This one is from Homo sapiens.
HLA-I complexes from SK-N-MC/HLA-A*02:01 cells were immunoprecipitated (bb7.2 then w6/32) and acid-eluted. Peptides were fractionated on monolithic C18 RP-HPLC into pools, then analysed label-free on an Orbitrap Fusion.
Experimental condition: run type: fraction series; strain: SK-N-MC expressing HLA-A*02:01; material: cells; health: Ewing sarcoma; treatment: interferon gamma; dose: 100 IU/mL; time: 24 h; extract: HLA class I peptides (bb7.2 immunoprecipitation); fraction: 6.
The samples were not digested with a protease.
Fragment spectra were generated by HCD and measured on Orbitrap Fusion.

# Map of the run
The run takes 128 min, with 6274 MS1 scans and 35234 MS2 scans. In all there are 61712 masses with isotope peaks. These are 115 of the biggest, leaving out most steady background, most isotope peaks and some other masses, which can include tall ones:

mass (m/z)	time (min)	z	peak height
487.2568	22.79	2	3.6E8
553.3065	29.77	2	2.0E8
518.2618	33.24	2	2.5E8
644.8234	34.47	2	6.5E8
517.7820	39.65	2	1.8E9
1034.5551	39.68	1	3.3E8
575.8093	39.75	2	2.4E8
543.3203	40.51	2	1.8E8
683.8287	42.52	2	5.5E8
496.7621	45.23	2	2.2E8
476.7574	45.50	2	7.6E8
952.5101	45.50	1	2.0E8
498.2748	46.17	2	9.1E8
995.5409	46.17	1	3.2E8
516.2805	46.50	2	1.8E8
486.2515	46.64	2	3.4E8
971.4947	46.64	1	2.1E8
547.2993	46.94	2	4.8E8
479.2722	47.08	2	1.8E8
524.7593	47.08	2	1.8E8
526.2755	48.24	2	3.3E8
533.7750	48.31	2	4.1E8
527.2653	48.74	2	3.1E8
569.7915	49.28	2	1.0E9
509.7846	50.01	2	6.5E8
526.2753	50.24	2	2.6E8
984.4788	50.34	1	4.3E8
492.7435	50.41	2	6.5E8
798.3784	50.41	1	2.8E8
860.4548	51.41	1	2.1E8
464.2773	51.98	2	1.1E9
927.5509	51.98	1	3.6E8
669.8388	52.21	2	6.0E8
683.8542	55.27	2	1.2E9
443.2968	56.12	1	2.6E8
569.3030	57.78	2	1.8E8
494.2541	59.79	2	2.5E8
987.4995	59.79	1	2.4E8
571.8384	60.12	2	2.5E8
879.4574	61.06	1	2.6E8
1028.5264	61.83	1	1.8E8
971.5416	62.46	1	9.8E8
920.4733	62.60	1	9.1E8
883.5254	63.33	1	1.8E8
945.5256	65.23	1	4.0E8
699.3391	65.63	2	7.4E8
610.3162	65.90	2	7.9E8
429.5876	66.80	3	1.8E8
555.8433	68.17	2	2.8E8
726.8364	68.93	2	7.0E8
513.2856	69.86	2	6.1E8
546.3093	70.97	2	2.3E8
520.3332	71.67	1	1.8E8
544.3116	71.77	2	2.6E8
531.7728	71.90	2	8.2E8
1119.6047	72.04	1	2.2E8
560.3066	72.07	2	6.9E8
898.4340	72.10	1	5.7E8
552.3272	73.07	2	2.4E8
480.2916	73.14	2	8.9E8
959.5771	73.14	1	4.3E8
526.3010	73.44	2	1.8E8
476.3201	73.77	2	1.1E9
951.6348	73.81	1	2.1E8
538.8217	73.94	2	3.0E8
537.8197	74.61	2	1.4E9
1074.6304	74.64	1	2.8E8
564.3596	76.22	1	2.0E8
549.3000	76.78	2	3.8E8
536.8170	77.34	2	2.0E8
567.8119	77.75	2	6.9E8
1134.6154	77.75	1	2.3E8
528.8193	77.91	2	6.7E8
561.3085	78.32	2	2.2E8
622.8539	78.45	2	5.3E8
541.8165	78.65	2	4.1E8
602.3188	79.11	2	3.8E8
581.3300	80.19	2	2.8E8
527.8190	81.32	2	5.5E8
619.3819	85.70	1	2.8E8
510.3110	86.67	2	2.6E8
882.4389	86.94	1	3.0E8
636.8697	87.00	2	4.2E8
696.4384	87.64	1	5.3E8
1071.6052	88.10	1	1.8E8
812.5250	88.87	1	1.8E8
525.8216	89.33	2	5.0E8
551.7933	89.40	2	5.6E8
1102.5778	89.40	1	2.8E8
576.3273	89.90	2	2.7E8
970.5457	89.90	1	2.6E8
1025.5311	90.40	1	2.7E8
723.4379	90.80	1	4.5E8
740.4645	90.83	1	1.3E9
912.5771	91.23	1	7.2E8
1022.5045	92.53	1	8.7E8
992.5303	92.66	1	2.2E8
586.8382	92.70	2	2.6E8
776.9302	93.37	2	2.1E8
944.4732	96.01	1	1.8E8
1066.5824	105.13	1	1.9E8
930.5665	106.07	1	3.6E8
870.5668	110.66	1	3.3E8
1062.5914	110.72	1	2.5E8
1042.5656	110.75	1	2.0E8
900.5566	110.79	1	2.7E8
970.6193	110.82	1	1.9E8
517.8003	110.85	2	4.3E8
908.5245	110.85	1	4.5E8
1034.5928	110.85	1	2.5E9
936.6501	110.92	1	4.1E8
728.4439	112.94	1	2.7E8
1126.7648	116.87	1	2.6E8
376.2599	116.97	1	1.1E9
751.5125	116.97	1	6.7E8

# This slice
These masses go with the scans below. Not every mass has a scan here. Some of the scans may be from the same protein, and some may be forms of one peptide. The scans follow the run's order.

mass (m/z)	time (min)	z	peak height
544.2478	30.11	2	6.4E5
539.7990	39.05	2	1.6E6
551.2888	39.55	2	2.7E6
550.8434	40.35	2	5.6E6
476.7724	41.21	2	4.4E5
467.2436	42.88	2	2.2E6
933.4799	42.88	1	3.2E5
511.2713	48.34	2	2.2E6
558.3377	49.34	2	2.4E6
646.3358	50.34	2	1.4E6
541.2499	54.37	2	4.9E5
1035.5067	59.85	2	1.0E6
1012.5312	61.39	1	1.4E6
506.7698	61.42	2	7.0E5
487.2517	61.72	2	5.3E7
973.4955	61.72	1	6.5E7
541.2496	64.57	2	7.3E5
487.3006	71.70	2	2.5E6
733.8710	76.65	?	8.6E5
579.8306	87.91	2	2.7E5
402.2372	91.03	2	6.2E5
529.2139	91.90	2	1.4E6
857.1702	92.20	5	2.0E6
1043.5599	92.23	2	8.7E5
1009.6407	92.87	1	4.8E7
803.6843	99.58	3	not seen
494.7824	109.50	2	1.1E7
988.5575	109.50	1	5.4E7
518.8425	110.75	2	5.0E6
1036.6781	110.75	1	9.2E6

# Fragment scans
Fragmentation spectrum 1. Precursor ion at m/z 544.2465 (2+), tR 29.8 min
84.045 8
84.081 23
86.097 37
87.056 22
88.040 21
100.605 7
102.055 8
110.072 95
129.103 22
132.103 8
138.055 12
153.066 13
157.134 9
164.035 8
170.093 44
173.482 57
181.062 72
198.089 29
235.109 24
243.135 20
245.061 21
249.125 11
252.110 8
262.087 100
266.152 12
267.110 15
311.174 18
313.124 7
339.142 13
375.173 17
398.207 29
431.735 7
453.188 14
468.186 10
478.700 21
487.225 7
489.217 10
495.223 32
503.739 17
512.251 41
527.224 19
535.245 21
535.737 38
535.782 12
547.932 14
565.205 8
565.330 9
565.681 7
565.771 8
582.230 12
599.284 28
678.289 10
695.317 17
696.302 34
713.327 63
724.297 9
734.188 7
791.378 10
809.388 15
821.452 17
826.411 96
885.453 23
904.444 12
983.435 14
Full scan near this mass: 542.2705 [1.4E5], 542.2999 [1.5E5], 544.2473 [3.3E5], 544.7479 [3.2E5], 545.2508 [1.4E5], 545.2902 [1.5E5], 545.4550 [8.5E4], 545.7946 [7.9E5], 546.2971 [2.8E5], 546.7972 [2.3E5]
Fragment assignments:
- 132.103: y1 +L
- 398.207: y3 +HE
- 512.251: y4 +N
- 599.284: y5 +S
- 713.327: y6 +N
- 826.411: y7 +L
- 487.225: y8(2+) +M(+15.99)
- 262.087: b2 +NM(+15.99)
- 375.173: b3 +L
- 489.217: b4 +N
- 478.700: b8(2+)
- 243.135: y2-H2O
- 495.223: y4-NH3
- 695.317: y6-H2O
- 696.302: y6-NH3
- 809.388: y7-NH3
- 198.089: b2-CH4SO
- 245.061: b2-NH3
- 311.174: b3-CH4SO
- 87.056: a1
- 535.245: precursor-H2O(2+)
- 535.737: precursor-NH3(2+)
- 252.110: internal NH
- 267.110: internal HE
- 339.142: internal SNH
- 453.188: internal NSNH
- 468.186: internal SNHE
- 84.045: imm(E-H2O)
- 86.097: imm(L/I)
- 102.055: imm(E)
- 110.072: imm(H)
Call: NM(+15.99)LNSNHEL
P(correct): 99%
Could also be: none

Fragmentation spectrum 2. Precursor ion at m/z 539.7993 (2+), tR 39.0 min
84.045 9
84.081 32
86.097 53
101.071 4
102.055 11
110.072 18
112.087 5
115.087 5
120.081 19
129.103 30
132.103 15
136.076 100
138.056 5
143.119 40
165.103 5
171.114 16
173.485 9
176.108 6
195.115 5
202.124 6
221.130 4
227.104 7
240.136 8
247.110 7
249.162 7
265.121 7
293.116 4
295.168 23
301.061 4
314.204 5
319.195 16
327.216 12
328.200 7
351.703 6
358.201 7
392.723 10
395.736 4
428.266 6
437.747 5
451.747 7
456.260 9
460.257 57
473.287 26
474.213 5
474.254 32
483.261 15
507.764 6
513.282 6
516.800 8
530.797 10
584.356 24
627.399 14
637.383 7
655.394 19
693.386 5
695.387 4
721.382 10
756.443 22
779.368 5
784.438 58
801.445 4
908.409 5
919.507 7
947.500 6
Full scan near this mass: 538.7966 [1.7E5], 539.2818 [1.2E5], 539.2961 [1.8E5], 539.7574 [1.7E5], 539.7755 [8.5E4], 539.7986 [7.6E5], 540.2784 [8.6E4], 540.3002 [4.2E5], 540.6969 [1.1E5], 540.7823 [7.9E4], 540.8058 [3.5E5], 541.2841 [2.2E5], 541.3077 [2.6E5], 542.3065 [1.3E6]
Fragment assignments:
- 132.103: y1 +L
- 295.168: y2 +Y
- 171.114: b2 +GL
- 327.216: b3 +R
- 456.260: b4 +E
- 584.356: b5 +K
- 655.394: b6 +A
- 328.200: b6(2+)
- 784.438: b7 +E
- 392.723: b7(2+)
- 947.500: b8 +Y
- 474.254: b8(2+)
- 637.383: b6-H2O
- 319.195: b6-H2O(2+)
- 143.119: a2
- 428.266: a4
- 627.399: a6
- 756.443: a7
- 919.507: a8
- 530.797: precursor-H2O(2+)
- 265.121: internal EY-CO
- 293.116: internal EY
- 84.045: imm(E-H2O)
- 84.081: imm(K-NH3)
- 86.097: imm(L/I)
- 102.055: imm(E)
- 112.087: imm(R-NH3)
- 136.076: imm(Y)
Call: GLREKAEYL
P(correct): 99%
Could also be: none

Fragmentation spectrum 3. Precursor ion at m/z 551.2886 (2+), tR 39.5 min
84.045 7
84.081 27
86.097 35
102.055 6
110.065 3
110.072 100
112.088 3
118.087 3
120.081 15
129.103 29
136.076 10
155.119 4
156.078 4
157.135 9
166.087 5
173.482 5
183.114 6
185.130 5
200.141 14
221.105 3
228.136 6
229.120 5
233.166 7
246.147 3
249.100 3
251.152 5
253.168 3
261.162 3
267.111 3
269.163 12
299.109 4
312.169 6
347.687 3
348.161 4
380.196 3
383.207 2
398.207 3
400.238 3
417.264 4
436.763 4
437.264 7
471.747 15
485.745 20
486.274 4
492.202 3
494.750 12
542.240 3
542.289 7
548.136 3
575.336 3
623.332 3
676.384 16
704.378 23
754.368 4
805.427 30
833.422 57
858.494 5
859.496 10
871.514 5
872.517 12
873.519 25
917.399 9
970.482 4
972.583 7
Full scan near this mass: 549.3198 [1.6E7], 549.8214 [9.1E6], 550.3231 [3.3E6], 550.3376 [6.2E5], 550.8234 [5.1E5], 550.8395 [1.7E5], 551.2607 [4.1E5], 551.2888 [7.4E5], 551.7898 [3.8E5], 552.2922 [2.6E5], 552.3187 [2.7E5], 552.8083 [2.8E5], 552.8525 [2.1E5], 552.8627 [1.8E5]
Fragment assignments:
- 269.163: y2 +HL
- 398.207: y3 +E
- 261.162: b2 +FL
- 417.264: b3 +R
- 575.336: b5 +AS
- 704.378: b6 +E
- 833.422: b7 +E
- 970.482: b8 +H
- 485.745: b8(2+)
- 251.152: y2-H2O
- 380.196: y3-H2O
- 400.238: b3-NH3
- 233.166: a2
- 676.384: a6
- 805.427: a7
- 542.289: precursor-H2O(2+)
- 249.100: internal EH-H2O
- 267.111: internal EH
- 84.045: imm(E-H2O)
- 86.097: imm(L/I)
- 102.055: imm(E)
- 110.072: imm(H)
- 112.088: imm(R-NH3)
- 120.081: imm(F)
Call: FLRASEEHL
P(correct): 99%
Could also be: none

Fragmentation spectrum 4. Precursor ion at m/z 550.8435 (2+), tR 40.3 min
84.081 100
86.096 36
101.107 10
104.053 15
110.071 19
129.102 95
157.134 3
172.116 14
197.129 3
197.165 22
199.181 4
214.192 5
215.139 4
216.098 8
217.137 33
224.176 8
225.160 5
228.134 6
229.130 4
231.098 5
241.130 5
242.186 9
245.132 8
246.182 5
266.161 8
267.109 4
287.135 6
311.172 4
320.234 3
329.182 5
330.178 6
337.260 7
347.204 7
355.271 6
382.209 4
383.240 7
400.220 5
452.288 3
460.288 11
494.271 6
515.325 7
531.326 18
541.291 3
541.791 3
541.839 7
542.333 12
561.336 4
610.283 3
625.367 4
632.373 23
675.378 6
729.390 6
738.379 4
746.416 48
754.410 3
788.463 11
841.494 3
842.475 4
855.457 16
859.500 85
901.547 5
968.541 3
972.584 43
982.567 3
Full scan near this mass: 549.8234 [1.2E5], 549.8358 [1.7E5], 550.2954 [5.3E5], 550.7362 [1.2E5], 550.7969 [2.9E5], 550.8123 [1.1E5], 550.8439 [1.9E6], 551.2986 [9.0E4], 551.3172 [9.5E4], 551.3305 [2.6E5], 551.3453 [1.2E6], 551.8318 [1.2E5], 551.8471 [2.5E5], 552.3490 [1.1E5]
Fragment assignments:
- 347.204: y3 +TRA
- 460.288: y4 +I
- 531.326: y5 +A
- 632.373: y6 +T
- 746.416: y7 +N
- 859.500: y8 +L
- 972.584: y9 +L
- 242.186: b2 +KL
- 355.271: b3 +L
- 229.130: y2-NH3
- 330.178: y3-NH3
- 729.390: y7-NH3
- 841.494: y8-H2O
- 842.475: y8-NH3
- 224.176: b2-H2O
- 225.160: b2-NH3
- 337.260: b3-H2O
- 452.288: b4-NH3
- 101.107: a1
- 214.192: a2
- 541.839: precursor-H2O(2+)
- 542.333: precursor-NH3(2+)
- 197.129: internal IT-H2O
- 215.139: internal IT
- 216.098: internal NT
- 228.134: internal LN
- 287.135: internal NTA
- 311.172: internal LNT-H2O
- 329.182: internal LNT
- 400.220: internal LNTA
- 84.081: imm(K-NH3)
- 86.096: imm(L/I)
Call: KLLNTAITRA
P(correct): 99%
Could also be: none
Looks chimeric with: MLTEIEHKV [z=2] - b2 245.132, y2 246.182, y3 383.240, y5 625.367, y6 754.410, y7 855.457, y8 968.541

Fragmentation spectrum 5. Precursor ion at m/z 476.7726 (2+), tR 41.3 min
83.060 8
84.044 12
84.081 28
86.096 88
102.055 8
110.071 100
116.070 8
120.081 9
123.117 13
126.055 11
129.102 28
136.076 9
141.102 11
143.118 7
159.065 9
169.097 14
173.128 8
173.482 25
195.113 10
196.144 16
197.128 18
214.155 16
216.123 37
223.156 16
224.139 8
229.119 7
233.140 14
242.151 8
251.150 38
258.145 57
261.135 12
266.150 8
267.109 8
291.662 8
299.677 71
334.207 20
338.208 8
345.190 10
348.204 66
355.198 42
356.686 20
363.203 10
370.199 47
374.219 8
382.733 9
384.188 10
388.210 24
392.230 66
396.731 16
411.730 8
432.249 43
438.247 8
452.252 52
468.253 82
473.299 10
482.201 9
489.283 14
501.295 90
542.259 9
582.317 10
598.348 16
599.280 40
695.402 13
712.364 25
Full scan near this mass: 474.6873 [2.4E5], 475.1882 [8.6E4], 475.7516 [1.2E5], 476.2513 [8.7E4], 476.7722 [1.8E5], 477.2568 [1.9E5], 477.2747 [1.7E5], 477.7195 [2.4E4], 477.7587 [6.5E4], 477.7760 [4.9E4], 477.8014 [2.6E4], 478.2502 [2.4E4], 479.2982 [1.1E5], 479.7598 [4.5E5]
Fragment assignments:
- 258.145: y3 +PAA
- 355.198: y4 +P
- 452.252: y5 +P
- 251.150: b2 +HL
- 388.210: b3 +H
- 501.295: b4 +L
- 598.348: b5 +P
- 299.677: b5(2+)
- 695.402: b6 +P
- 348.204: b6(2+)
- 396.731: b7(2+) +P
- 432.249: b8(2+) +A
- 233.140: b2-H2O
- 370.199: b3-H2O
- 223.156: a2
- 473.299: a4
- 141.102: internal PA-CO
- 169.097: internal PA
- 195.113: internal PP
- 266.150: internal PPA
- 363.203: internal PPPA
- 86.096: imm(L/I)
- 110.071: imm(H)
Call: HLHLPPPAA
P(correct): 99%
Could also be: none
Looks chimeric with: QLLGSAHEV [z=2] - b2 242.151, y3 384.188, y5 542.259, y6 599.280, y7 712.364

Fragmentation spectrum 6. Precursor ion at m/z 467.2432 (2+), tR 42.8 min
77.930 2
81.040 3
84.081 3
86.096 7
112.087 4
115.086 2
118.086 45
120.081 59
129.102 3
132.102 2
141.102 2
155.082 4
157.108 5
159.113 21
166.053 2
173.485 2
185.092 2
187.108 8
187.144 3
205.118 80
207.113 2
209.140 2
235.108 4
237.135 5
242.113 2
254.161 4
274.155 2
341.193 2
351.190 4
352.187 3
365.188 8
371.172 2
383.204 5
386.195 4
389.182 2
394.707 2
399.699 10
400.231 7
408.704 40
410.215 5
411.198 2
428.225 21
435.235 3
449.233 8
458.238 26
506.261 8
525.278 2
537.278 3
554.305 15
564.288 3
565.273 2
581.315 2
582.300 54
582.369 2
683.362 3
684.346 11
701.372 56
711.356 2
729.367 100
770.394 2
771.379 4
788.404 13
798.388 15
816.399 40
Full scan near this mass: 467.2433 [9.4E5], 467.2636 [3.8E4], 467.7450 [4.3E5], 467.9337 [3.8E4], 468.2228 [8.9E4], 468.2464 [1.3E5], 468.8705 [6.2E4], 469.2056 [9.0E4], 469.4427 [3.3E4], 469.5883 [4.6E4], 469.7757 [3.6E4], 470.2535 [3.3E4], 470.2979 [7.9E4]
Fragment assignments:
- 118.086: y1 +V
- 205.118: y2 +S
- 352.187: y3 +F
- 506.261: y5 +PG
- 254.161: b2 +RP
- 341.193: b3 +S
- 428.225: b4 +S
- 525.278: b5 +P
- 582.300: b6 +G
- 729.367: b7 +F
- 365.188: b7(2+)
- 816.399: b8 +S
- 408.704: b8(2+)
- 187.108: y2-H2O
- 237.135: b2-NH3
- 410.215: b4-H2O
- 411.198: b4-NH3
- 564.288: b6-H2O
- 565.273: b6-NH3
- 711.356: b7-H2O
- 798.388: b8-H2O
- 399.699: b8-H2O(2+)
- 400.231: a4
- 554.305: a6
- 701.372: a7
- 788.404: a8
- 458.238: precursor-H2O(2+)
- 155.082: internal PG
- 185.092: internal PS
- 207.113: internal FS-CO
- 235.108: internal FS
- 242.113: internal SPG
- 389.182: internal SPGF
- 112.087: imm(R-NH3)
- 120.081: imm(F)
Call: RPSSPGFSV
P(correct): 99%
Could also be: none

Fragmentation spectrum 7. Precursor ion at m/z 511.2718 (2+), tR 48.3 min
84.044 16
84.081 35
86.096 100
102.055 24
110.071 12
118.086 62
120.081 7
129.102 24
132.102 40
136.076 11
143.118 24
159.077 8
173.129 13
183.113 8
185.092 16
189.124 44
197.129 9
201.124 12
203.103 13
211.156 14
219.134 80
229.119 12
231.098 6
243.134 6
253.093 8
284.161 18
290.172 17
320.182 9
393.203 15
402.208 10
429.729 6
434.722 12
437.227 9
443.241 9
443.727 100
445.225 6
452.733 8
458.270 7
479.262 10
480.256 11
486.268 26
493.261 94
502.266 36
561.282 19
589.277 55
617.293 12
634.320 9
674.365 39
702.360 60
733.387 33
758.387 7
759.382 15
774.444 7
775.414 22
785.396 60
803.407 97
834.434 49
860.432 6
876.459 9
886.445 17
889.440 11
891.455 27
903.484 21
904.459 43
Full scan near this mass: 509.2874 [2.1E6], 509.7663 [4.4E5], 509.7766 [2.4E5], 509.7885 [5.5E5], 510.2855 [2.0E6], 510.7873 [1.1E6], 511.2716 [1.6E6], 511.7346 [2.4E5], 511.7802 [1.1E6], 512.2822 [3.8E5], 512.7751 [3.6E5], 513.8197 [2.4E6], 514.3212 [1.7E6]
Fragment assignments:
- 118.086: y1 +V
- 219.134: y2 +T
- 320.182: y3 +T
- 486.268: b4
- 589.277: b5 +C
- 702.360: b6 +L
- 803.407: b7 +T
- 402.208: b7(2+)
- 904.459: b8 +T
- 452.733: b8(2+)
- 201.124: y2-H2O
- 785.396: b7-H2O
- 393.203: b7-H2O(2+)
- 886.445: b8-H2O
- 443.727: b8-H2O(2+)
- 458.270: a4
- 561.282: a5
- 674.365: a6
- 775.414: a7
- 876.459: a8
- 502.266: precursor-H2O(2+)
- 185.092: internal TT-H2O
- 203.103: internal TT
- 231.098: internal TE
- 84.044: imm(E-H2O)
- 86.096: imm(L/I)
- 102.055: imm(E)
Call: RVTECLTTV
P(correct): 99%
Could also be: none
Looks chimeric with: KVYENVTGL [z=2] - y1 132.102, y2 189.124, y3 290.172, b5 634.320, b6 733.387, b7 834.434, b8 891.455

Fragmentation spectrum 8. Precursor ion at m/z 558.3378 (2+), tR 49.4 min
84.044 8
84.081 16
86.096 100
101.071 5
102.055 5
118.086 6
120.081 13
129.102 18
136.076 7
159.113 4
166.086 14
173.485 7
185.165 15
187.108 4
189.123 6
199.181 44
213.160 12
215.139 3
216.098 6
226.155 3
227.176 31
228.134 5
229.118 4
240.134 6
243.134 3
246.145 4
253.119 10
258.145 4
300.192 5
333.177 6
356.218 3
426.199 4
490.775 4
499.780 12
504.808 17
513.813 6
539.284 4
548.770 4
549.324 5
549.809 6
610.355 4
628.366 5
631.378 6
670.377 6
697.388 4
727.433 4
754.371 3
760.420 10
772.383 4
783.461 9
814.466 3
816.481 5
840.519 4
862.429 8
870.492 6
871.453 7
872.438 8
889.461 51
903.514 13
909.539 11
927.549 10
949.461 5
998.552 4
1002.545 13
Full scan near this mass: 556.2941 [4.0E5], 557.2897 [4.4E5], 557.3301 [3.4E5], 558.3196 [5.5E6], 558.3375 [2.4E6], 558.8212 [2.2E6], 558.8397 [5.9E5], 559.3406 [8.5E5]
Fragment assignments: -
Call: unidentified
Several fragments fit a peptide of similar m/z: ILEEKGLSQV [z=2] - y1 118.086, b2 227.176, y2 246.145, y3 333.177, b3 356.218, y6 631.378, b6 670.377, y7 760.420, b7 783.461, b8 870.492, y8 889.461, b9 998.552, y9 1002.545

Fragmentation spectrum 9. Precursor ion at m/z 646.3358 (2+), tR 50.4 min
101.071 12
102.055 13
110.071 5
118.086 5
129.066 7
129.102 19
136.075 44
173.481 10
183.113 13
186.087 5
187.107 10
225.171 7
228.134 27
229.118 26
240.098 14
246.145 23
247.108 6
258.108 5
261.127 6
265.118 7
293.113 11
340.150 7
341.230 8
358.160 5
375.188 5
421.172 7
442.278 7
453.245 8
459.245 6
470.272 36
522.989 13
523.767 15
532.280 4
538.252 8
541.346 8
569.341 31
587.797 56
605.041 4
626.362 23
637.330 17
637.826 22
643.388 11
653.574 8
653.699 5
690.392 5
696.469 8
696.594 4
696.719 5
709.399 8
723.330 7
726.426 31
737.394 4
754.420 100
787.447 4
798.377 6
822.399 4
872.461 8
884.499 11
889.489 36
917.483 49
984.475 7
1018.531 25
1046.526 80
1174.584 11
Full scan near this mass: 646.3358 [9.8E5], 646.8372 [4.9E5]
Fragment assignments:
- 118.086: y1 +V
- 246.145: y2 +Q
- 375.188: y3 +E
- 538.252: y4 +Y
- 723.330: y6 +GQ
- 822.399: y7 +V
- 341.230: b3 +RLA
- 470.272: b4 +E
- 569.341: b5 +V
- 626.362: b6 +G
- 754.420: b7 +Q
- 917.483: b8 +Y
- 459.245: b8(2+)
- 1046.526: b9 +E
- 523.767: b9(2+)
- 1174.584: b10 +Q
- 587.797: b10(2+)
- 228.134: y2-H2O
- 229.118: y2-NH3
- 358.160: y3-NH3
- 453.245: b4-NH3
- 737.394: b7-NH3
- 442.278: a4
- 541.346: a5
- 726.426: a7
- 889.489: a8
- 1018.531: a9
- 637.330: precursor-H2O(2+)
- 637.826: precursor-NH3(2+)
- 186.087: internal GQ
- 240.098: internal EQ-H2O
- 258.108: internal EQ
- 265.118: internal YE-CO
- 293.113: internal YE
- 421.172: internal QYE
- 101.071: imm(Q)
- 102.055: imm(E)
- 136.075: imm(Y)
Call: RLAEVGQYEQV
P(correct): 99%
Could also be: none

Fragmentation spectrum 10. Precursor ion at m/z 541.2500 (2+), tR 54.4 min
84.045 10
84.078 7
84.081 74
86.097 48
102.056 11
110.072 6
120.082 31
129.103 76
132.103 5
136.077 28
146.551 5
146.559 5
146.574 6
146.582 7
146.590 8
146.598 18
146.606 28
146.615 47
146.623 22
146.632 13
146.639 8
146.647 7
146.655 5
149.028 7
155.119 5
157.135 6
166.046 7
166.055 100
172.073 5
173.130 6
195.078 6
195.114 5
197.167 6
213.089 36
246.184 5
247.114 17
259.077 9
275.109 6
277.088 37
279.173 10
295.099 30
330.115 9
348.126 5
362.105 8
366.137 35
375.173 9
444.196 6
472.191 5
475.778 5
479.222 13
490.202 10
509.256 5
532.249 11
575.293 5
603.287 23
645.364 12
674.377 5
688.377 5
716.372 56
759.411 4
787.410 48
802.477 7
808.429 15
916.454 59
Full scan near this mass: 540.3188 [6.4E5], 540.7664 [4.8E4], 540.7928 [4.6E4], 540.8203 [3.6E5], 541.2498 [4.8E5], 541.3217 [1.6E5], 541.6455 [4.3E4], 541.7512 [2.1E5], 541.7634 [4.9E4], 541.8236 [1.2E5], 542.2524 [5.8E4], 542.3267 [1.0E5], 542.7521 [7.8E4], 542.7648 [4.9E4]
Fragment assignments:
- 166.055: y1 +M(+15.99)
- 295.099: y2 +E
- 366.137: y3 +A
- 479.222: y4 +L
- 375.173: b3 +KMD
- 490.202: b4 +D
- 603.287: b5 +L
- 716.372: b6 +L
- 787.410: b7 +A
- 916.454: b8 +E
- 277.088: y2-H2O
- 348.126: y3-H2O
- 472.191: b4-H2O
- 575.293: a5
- 688.377: a6
- 759.411: a7
- 509.256: precursor-CH4SO(2+)
- 532.249: precursor-H2O(2+)
- 362.105: internal MDD
- 84.045: imm(E-H2O)
- 84.081: imm(K-NH3)
- 86.097: imm(L/I)
- 102.056: imm(E)
Call: KMDDLLAEM(+15.99)
P(correct): 99%
Could also be: none

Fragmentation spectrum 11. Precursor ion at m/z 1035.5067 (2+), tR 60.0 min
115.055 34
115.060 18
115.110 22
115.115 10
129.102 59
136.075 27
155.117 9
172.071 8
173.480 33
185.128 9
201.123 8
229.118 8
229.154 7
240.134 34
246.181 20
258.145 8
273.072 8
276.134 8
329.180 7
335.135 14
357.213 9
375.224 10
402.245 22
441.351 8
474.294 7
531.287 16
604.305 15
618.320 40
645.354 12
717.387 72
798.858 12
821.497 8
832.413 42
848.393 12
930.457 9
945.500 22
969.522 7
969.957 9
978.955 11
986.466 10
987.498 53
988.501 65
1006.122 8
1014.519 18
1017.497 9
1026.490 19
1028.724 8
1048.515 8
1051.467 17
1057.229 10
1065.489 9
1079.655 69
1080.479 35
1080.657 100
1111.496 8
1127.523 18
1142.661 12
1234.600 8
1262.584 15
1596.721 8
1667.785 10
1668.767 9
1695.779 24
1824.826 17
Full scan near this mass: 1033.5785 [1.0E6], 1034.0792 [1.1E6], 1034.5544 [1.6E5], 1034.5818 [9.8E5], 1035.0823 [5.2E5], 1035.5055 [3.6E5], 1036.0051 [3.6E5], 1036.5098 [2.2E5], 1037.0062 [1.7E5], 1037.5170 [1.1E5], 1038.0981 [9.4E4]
Fragment assignments: -
Call: unknown

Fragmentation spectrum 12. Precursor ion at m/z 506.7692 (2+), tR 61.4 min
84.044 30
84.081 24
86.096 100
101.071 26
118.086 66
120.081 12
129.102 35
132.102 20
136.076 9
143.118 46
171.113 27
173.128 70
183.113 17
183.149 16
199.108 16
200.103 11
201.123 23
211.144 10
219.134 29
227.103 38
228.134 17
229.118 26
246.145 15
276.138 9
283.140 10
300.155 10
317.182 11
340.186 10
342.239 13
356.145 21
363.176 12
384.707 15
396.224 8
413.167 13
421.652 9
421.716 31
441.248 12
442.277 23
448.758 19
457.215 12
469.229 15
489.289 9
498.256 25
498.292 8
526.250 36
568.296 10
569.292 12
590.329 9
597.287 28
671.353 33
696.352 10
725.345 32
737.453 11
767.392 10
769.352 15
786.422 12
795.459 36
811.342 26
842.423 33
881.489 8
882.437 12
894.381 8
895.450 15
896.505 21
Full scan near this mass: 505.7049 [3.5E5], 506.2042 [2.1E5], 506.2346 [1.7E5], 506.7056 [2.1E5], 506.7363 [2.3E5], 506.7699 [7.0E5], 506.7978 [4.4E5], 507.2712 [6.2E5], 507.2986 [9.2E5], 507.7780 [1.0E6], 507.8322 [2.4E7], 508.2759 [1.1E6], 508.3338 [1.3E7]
Fragment assignments:
- 118.086: y1 +V
- 246.145: y2 +Q
- 317.182: y3 +A
- 842.423: y8
- 171.113: b2 +AV
- 526.250: b5 +PEE
- 696.352: b7 +GL
- 767.392: b8 +A
- 895.450: b9 +Q
- 228.134: y2-H2O
- 229.118: y2-NH3
- 300.155: y3-NH3
- 143.118: a2
- 498.256: precursor-NH3(2+)
- 356.145: internal PEE
- 413.167: internal PEEG
- 597.287: internal PEEGLA
- 84.044: imm(E-H2O)
- 86.096: imm(L/I)
- 101.071: imm(Q)
Call: AVPEEGLAQV
P(correct): 99%
Could also be: none

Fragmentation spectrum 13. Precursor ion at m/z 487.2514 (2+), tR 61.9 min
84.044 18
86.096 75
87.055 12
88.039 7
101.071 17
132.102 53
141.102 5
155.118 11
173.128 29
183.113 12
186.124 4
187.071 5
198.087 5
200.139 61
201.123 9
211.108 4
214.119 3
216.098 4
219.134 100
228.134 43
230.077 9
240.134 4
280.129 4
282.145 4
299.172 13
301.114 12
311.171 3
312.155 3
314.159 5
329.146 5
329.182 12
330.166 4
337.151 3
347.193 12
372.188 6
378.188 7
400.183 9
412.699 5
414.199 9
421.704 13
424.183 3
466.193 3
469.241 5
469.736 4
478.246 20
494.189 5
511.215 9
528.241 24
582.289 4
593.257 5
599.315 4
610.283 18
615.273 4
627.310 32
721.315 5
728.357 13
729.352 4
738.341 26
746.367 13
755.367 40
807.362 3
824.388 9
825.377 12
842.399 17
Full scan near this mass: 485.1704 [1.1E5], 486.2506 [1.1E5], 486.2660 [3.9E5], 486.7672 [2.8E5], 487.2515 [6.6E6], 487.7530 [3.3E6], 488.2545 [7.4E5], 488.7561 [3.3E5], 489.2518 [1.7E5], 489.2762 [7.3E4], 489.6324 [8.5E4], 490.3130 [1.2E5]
Fragment assignments:
- 132.102: y1 +I
- 219.134: y2 +S
- 347.193: y3 +Q
- 746.367: y7
- 228.134: b2 +NL
- 299.172: b3 +A
- 414.199: b4 +D
- 528.241: b5 +N
- 627.310: b6 +V
- 755.367: b7 +Q
- 842.399: b8 +S
- 201.123: y2-H2O
- 329.182: y3-H2O
- 330.166: y3-NH3
- 728.357: y7-H2O
- 211.108: b2-NH3
- 282.145: b3-NH3
- 511.215: b5-NH3
- 610.283: b6-NH3
- 738.341: b7-NH3
- 824.388: b8-H2O
- 825.377: b8-NH3
- 87.055: a1
- 200.139: a2
- 599.315: a6
- 478.246: precursor-H2O(2+)
- 186.124: internal NV-CO
- 187.071: internal AD
- 198.087: internal QS-H2O
- 214.119: internal NV
- 216.098: internal QS
- 230.077: internal DN
- 301.114: internal ADN
- 329.146: internal DNV
- 400.183: internal ADNV
- 84.044: imm(Q-NH3)
- 86.096: imm(L/I)
- 88.039: imm(D)
- 101.071: imm(Q)
Call: NLADNVQSI
P(correct): 99%
Could also be: none

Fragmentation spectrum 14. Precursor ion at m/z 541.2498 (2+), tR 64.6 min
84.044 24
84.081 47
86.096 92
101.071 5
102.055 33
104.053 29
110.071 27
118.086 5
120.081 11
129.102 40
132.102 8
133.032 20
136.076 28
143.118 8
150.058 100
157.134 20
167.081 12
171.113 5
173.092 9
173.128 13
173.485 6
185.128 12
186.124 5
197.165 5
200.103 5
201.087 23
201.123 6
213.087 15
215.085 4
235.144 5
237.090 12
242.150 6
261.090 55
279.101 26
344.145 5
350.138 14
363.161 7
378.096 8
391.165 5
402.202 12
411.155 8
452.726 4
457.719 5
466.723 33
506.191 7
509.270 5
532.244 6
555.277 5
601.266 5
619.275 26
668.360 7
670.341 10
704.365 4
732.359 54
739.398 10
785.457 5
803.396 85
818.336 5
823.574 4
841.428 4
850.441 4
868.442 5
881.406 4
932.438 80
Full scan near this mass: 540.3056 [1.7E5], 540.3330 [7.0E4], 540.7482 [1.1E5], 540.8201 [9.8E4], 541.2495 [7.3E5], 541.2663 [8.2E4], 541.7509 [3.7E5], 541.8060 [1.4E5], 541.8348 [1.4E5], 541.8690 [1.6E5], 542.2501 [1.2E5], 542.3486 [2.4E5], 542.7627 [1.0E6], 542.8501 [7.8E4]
Fragment assignments:
- 150.058: y1 +M
- 279.101: y2 +E
- 350.138: y3 +A
- 391.165: b3 +KM(+15.99)D
- 506.191: b4 +D
- 619.275: b5 +L
- 732.359: b6 +L
- 803.396: b7 +A
- 402.202: b7(2+)
- 932.438: b8 +E
- 466.723: b8(2+)
- 261.090: y2-H2O
- 555.277: b5-CH4SO
- 601.266: b5-H2O
- 668.360: b6-CH4SO
- 739.398: b7-CH4SO
- 868.442: b8-CH4SO
- 457.719: b8-H2O(2+)
- 704.365: a6
- 532.244: precursor-H2O(2+)
- 157.134: internal LA-CO
- 173.092: internal AE-CO
- 185.128: internal LA
- 201.087: internal AE
- 344.145: internal DDL
- 378.096: internal M(+15.99)DD
- 84.044: imm(E-H2O)
- 84.081: imm(K-NH3)
- 86.096: imm(L/I)
- 102.055: imm(E)
- 104.053: imm(M)
Call: KM(+15.99)DDLLAEM
P(correct): 99%
Could also be: none

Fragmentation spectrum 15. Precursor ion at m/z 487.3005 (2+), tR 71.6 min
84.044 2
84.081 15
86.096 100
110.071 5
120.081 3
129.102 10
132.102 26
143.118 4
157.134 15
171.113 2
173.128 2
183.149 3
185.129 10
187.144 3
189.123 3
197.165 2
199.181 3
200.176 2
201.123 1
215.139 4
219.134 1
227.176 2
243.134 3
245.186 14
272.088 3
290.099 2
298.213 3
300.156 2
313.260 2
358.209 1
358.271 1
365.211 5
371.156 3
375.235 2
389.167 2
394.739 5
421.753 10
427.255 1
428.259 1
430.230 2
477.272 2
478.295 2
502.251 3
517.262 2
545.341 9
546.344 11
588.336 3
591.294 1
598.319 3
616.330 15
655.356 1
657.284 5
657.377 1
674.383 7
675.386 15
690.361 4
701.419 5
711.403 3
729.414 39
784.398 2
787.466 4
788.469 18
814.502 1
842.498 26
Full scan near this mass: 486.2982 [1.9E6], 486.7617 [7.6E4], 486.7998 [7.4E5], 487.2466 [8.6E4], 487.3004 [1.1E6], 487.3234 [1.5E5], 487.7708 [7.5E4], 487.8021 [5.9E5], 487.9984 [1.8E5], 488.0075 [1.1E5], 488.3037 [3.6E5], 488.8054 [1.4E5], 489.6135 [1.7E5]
Fragment assignments:
- 132.102: y1 +L
- 245.186: y2 +L
- 358.271: y3 +L
- 430.230: b4
- 517.262: b5 +S
- 616.330: b6 +V
- 729.414: b7 +L
- 365.211: b7(2+)
- 842.498: b8 +L
- 421.753: b8(2+)
- 227.176: y2-H2O
- 598.319: b6-H2O
- 300.156: b6-NH3(2+)
- 711.403: b7-H2O
- 200.176: a2
- 588.336: a6
- 701.419: a7
- 814.502: a8
- 478.295: precursor-H2O(2+)
- 272.088: internal SDS-H2O
- 290.099: internal SDS
- 389.167: internal VSDS
- 84.081: imm(K-NH3)
- 86.096: imm(L/I)
Call: KVSDSVLLL
P(correct): 90%
Could also be: none

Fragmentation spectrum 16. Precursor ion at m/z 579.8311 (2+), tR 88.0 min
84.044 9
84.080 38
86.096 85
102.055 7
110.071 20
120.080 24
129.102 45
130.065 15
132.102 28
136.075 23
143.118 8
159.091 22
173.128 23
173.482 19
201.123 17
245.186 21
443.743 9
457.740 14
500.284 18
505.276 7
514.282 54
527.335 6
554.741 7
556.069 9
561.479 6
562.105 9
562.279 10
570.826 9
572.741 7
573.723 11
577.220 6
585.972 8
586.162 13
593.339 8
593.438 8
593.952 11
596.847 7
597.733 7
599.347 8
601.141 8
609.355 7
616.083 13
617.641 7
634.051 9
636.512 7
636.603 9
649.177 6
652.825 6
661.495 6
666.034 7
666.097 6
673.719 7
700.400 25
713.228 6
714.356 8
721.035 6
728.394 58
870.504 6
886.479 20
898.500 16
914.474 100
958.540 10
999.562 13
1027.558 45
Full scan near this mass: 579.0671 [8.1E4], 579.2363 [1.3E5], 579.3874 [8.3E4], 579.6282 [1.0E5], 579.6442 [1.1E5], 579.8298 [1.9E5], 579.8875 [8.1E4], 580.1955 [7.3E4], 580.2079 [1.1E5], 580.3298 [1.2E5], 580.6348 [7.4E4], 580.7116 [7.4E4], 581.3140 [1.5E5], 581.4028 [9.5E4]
Fragment assignments:
- 132.102: y1 +L
- 245.186: y2 +L
- 958.540: y7
- 201.123: b2 +SL
- 599.347: b5 +IRE
- 728.394: b6 +E
- 914.474: b7 +W
- 457.740: b7(2+)
- 1027.558: b8 +L
- 514.282: b8(2+)
- 505.276: b8-H2O(2+)
- 173.128: a2
- 700.400: a6
- 886.479: a7
- 999.562: a8
- 570.826: precursor-H2O(2+)
- 84.044: imm(E-H2O)
- 86.096: imm(L/I)
- 102.055: imm(E)
- 159.091: imm(W)
Call: SLIREEWLL
P(correct): 98%
Could also be: none

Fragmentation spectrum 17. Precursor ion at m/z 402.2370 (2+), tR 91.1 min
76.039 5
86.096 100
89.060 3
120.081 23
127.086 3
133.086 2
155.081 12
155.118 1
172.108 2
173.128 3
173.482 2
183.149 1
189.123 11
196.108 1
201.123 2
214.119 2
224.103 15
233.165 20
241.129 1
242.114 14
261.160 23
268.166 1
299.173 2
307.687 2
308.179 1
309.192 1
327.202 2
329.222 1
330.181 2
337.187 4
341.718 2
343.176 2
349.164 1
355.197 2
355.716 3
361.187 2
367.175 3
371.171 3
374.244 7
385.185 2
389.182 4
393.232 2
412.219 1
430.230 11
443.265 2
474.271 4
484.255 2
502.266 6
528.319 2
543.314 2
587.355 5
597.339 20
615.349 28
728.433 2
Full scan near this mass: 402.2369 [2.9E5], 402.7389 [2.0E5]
Fragment assignments:
- 76.039: y1 +G
- 189.123: y2 +L
- 430.230: y5 +PGS
- 543.314: y6 +L
- 261.160: b2 +FL
- 374.244: b3 +L
- 528.319: b5 +PG
- 615.349: b6 +S
- 728.433: b7 +L
- 412.219: y5-H2O
- 597.339: b6-H2O
- 233.165: a2
- 587.355: a6
- 393.232: precursor-H2O(2+)
- 127.086: internal PG-CO
- 155.081: internal PG
- 173.128: internal SL-CO
- 201.123: internal SL
- 224.103: internal PGS-H2O
- 242.114: internal PGS
- 268.166: internal LPG
- 355.197: internal LPGS
- 86.096: imm(L/I)
- 120.081: imm(F)
Call: FLLPGSLG
P(correct): 75%
Could also be: none of these, 25%

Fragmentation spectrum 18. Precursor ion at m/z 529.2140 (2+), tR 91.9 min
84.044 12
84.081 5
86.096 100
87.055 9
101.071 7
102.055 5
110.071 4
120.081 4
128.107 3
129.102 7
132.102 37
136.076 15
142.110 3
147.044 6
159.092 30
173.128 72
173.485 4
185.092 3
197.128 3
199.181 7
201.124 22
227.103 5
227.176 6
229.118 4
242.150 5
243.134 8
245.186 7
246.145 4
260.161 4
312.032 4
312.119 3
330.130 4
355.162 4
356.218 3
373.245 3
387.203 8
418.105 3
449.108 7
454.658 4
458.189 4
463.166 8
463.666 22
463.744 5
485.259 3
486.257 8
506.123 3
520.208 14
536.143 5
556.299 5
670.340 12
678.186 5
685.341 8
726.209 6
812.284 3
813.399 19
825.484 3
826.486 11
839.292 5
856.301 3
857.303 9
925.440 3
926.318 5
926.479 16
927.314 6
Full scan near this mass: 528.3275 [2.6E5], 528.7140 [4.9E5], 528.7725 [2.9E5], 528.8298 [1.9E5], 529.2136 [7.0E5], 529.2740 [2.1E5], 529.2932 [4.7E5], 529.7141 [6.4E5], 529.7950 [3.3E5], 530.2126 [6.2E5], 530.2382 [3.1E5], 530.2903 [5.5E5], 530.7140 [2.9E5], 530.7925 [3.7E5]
Fragment assignments: -
Call: none found
Several fragments fit a peptide of similar m/z: LLEEAEQLL [z=2] - y1 132.102, b2 227.176, y2 245.186, b3 356.218, y3 373.245, b4 485.259, b5 556.299, b6 685.341, b7 813.399, b8 926.479

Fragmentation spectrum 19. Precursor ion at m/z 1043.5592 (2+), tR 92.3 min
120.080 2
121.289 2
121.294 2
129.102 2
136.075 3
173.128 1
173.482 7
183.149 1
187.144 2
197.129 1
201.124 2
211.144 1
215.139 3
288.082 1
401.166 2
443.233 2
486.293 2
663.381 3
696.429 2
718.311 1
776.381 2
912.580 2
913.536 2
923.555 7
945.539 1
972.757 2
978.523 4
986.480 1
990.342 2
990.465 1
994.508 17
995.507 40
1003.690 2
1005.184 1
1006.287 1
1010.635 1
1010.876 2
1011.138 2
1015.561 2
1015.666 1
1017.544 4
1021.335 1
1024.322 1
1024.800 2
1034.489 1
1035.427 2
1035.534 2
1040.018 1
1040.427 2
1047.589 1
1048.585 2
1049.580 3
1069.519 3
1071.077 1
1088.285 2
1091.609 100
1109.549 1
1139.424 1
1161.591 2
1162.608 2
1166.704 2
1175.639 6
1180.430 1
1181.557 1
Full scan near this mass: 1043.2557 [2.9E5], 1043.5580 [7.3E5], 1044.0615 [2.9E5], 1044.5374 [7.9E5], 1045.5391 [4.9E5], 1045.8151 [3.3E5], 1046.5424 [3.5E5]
Fragment assignments: -
Call: unknown

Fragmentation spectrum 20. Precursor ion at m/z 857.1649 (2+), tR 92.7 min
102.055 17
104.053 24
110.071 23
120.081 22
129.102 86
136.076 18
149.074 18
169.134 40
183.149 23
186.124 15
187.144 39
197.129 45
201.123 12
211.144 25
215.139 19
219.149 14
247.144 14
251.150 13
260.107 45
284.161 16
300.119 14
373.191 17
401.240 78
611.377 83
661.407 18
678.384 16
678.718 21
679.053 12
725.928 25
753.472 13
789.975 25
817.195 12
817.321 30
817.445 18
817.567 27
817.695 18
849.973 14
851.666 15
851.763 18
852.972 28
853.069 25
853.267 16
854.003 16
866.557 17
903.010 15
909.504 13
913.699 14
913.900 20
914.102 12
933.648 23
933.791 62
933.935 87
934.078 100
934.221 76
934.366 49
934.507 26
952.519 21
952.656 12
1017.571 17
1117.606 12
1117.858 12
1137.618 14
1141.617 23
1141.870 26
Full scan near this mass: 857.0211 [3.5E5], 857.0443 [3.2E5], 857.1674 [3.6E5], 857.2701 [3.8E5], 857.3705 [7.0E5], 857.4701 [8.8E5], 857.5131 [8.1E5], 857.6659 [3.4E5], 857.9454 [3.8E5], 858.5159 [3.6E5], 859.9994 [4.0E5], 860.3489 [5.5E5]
Fragment assignments: -
Call: no confident match

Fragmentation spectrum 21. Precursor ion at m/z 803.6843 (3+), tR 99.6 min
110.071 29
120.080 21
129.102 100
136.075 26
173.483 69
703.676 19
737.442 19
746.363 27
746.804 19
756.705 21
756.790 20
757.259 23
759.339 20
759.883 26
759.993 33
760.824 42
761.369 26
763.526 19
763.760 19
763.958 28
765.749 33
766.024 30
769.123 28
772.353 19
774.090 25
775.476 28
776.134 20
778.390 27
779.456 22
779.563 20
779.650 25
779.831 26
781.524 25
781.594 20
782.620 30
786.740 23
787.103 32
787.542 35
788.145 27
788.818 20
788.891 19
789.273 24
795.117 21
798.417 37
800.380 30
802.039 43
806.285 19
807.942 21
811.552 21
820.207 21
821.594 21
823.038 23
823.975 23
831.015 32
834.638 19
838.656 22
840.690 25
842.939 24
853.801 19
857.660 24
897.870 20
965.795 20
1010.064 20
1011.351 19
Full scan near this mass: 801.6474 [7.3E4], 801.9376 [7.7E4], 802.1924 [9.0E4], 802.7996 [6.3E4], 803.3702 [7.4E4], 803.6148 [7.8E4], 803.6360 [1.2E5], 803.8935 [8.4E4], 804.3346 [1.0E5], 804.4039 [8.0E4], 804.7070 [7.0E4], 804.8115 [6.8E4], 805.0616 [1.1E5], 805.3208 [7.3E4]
Fragment assignments: -
Call: none found

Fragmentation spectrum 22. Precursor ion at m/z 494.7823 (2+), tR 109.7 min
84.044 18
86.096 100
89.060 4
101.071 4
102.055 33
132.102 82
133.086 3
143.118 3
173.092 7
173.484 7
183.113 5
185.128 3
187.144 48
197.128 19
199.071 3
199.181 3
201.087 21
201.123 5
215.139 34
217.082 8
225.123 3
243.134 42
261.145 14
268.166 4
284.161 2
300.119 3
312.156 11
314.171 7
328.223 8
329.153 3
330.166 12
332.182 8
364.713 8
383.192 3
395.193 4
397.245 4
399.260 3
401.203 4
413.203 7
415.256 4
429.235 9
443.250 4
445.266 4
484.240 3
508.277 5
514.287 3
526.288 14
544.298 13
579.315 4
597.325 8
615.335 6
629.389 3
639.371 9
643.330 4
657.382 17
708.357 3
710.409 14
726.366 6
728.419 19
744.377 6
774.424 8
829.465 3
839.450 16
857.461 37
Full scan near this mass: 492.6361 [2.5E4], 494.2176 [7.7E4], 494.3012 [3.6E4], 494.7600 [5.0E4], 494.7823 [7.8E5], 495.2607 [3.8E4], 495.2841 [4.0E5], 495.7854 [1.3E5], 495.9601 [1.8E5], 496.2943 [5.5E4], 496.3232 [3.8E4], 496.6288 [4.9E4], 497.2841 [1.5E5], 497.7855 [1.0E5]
Fragment assignments:
- 132.102: y1 +L
- 261.145: y2 +E
- 332.182: y3 +A
- 445.266: y4 +I
- 774.424: y7 +LSE
- 215.139: b2 +TL
- 328.223: b3 +L
- 415.256: b4 +S
- 544.298: b5 +E
- 657.382: b6 +I
- 728.419: b7 +A
- 857.461: b8 +E
- 243.134: y2-H2O
- 314.171: y3-H2O
- 643.330: y6-H2O
- 197.128: b2-H2O
- 397.245: b4-H2O
- 526.288: b5-H2O
- 639.371: b6-H2O
- 710.409: b7-H2O
- 839.450: b8-H2O
- 187.144: a2
- 629.389: a6
- 829.465: a8
- 173.092: internal AE-CO
- 183.113: internal LS-H2O
- 185.128: internal IA
- 199.071: internal SE-H2O
- 201.087: internal AE
- 201.123: internal LS
- 217.082: internal SE
- 312.156: internal LSE-H2O
- 330.166: internal LSE
- 401.203: internal SEIA
- 443.250: internal LLSE
- 84.044: imm(E-H2O)
- 86.096: imm(L/I)
- 102.055: imm(E)
Call: TLLSEIAEL
P(correct): 99%
Could also be: none

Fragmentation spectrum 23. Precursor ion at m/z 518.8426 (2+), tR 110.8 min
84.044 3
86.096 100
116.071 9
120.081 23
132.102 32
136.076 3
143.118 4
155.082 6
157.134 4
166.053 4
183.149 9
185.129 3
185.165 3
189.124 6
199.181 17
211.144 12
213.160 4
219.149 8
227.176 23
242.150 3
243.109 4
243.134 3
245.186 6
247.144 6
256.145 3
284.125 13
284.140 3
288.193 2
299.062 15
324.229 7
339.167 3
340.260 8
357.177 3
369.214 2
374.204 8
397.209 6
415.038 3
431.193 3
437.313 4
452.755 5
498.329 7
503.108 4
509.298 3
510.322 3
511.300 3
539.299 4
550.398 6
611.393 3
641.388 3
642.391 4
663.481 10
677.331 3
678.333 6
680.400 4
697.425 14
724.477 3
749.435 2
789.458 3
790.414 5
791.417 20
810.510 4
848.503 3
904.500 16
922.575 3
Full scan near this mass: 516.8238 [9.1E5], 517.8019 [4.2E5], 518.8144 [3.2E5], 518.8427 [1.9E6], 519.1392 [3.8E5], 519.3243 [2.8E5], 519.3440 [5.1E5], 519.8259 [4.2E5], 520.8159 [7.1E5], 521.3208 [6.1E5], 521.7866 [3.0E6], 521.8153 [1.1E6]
Fragment assignments:
- 132.102: y1 +L
- 374.204: y3 +NQ
- 697.425: y6 +PLI
- 810.510: y7 +L
- 227.176: b2 +IL
- 340.260: b3 +L
- 437.313: b4 +P
- 550.398: b5 +L
- 663.481: b6 +I
- 242.150: y2-H2O
- 243.134: y2-NH3
- 357.177: y3-NH3
- 680.400: y6-NH3
- 199.181: a2
- 183.149: internal LP-CO
- 211.144: internal LP
- 243.109: internal NQ
- 324.229: internal LLP
- 84.044: imm(Q-NH3)
- 86.096: imm(L/I)
Call: ILLPLINQL
P(correct): 99%
Could also be: none

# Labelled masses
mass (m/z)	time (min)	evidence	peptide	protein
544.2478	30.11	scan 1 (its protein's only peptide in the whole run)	NM(+15.99)LNSNHEL	EMC7 (rests on one peptide)
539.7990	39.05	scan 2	GLREKAEYL	CNOT1
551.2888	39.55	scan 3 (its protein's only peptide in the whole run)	FLRASEEHL	NME2 (rests on one peptide)
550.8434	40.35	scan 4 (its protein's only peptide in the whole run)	KLLNTAITRA	HELZ (rests on one peptide)
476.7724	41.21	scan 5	HLHLPPPAA	ZNF703
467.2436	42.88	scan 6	RPSSPGFSV	FCGRT
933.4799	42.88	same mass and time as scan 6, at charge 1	RPSSPGFSV	FCGRT
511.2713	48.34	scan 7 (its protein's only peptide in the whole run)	RVTECLTTV	ERCC1 (rests on one peptide)
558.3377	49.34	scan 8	unlabelled	-
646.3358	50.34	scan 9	RLAEVGQYEQV	CNOT1
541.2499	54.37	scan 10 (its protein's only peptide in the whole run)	KMDDLLAEM(+15.99)	PEX5 (rests on one peptide)
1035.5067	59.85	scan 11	unlabelled	-
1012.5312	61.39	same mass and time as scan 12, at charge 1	AVPEEGLAQV	TNRC18
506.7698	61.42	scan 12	AVPEEGLAQV	TNRC18
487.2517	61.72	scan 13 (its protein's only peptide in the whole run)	NLADNVQSI	CEBPG (rests on one peptide)
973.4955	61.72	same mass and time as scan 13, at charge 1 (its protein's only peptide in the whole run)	NLADNVQSI	CEBPG (rests on one peptide)
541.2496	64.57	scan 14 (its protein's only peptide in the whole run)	KM(+15.99)DDLLAEM	PEX5 (rests on one peptide)
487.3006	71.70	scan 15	KVSDSVLLL	URB2
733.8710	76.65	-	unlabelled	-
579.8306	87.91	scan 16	SLIREEWLL	ZKSCAN8
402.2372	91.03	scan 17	FLLPGSLG (uncertain)	FCGRT, if the peptide is right
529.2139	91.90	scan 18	unlabelled	-
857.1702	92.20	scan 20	unlabelled	-
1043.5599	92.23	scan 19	unlabelled	-
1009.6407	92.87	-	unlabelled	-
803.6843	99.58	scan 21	unlabelled	-
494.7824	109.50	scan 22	TLLSEIAEL	TNRC18
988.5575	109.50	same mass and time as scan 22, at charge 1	TLLSEIAEL	TNRC18
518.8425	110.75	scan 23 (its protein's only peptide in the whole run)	ILLPLINQL	SNX13 (rests on one peptide)
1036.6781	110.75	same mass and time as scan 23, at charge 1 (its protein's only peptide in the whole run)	ILLPLINQL	SNX13 (rests on one peptide)

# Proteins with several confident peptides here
- Scans 2 and 9: 2 peptides of CCR4-NOT transcription complex subunit 1 (CNOT1, A5YKK6). These scans cover residues 459-469 and 1847-1855 of its 2376 residues.
- Scans 12 and 22: 2 peptides of Trinucleotide repeat-containing gene 18 protein (TNRC18, O15417). These scans cover residues 1273-1282 and 1388-1396 of its 2968 residues.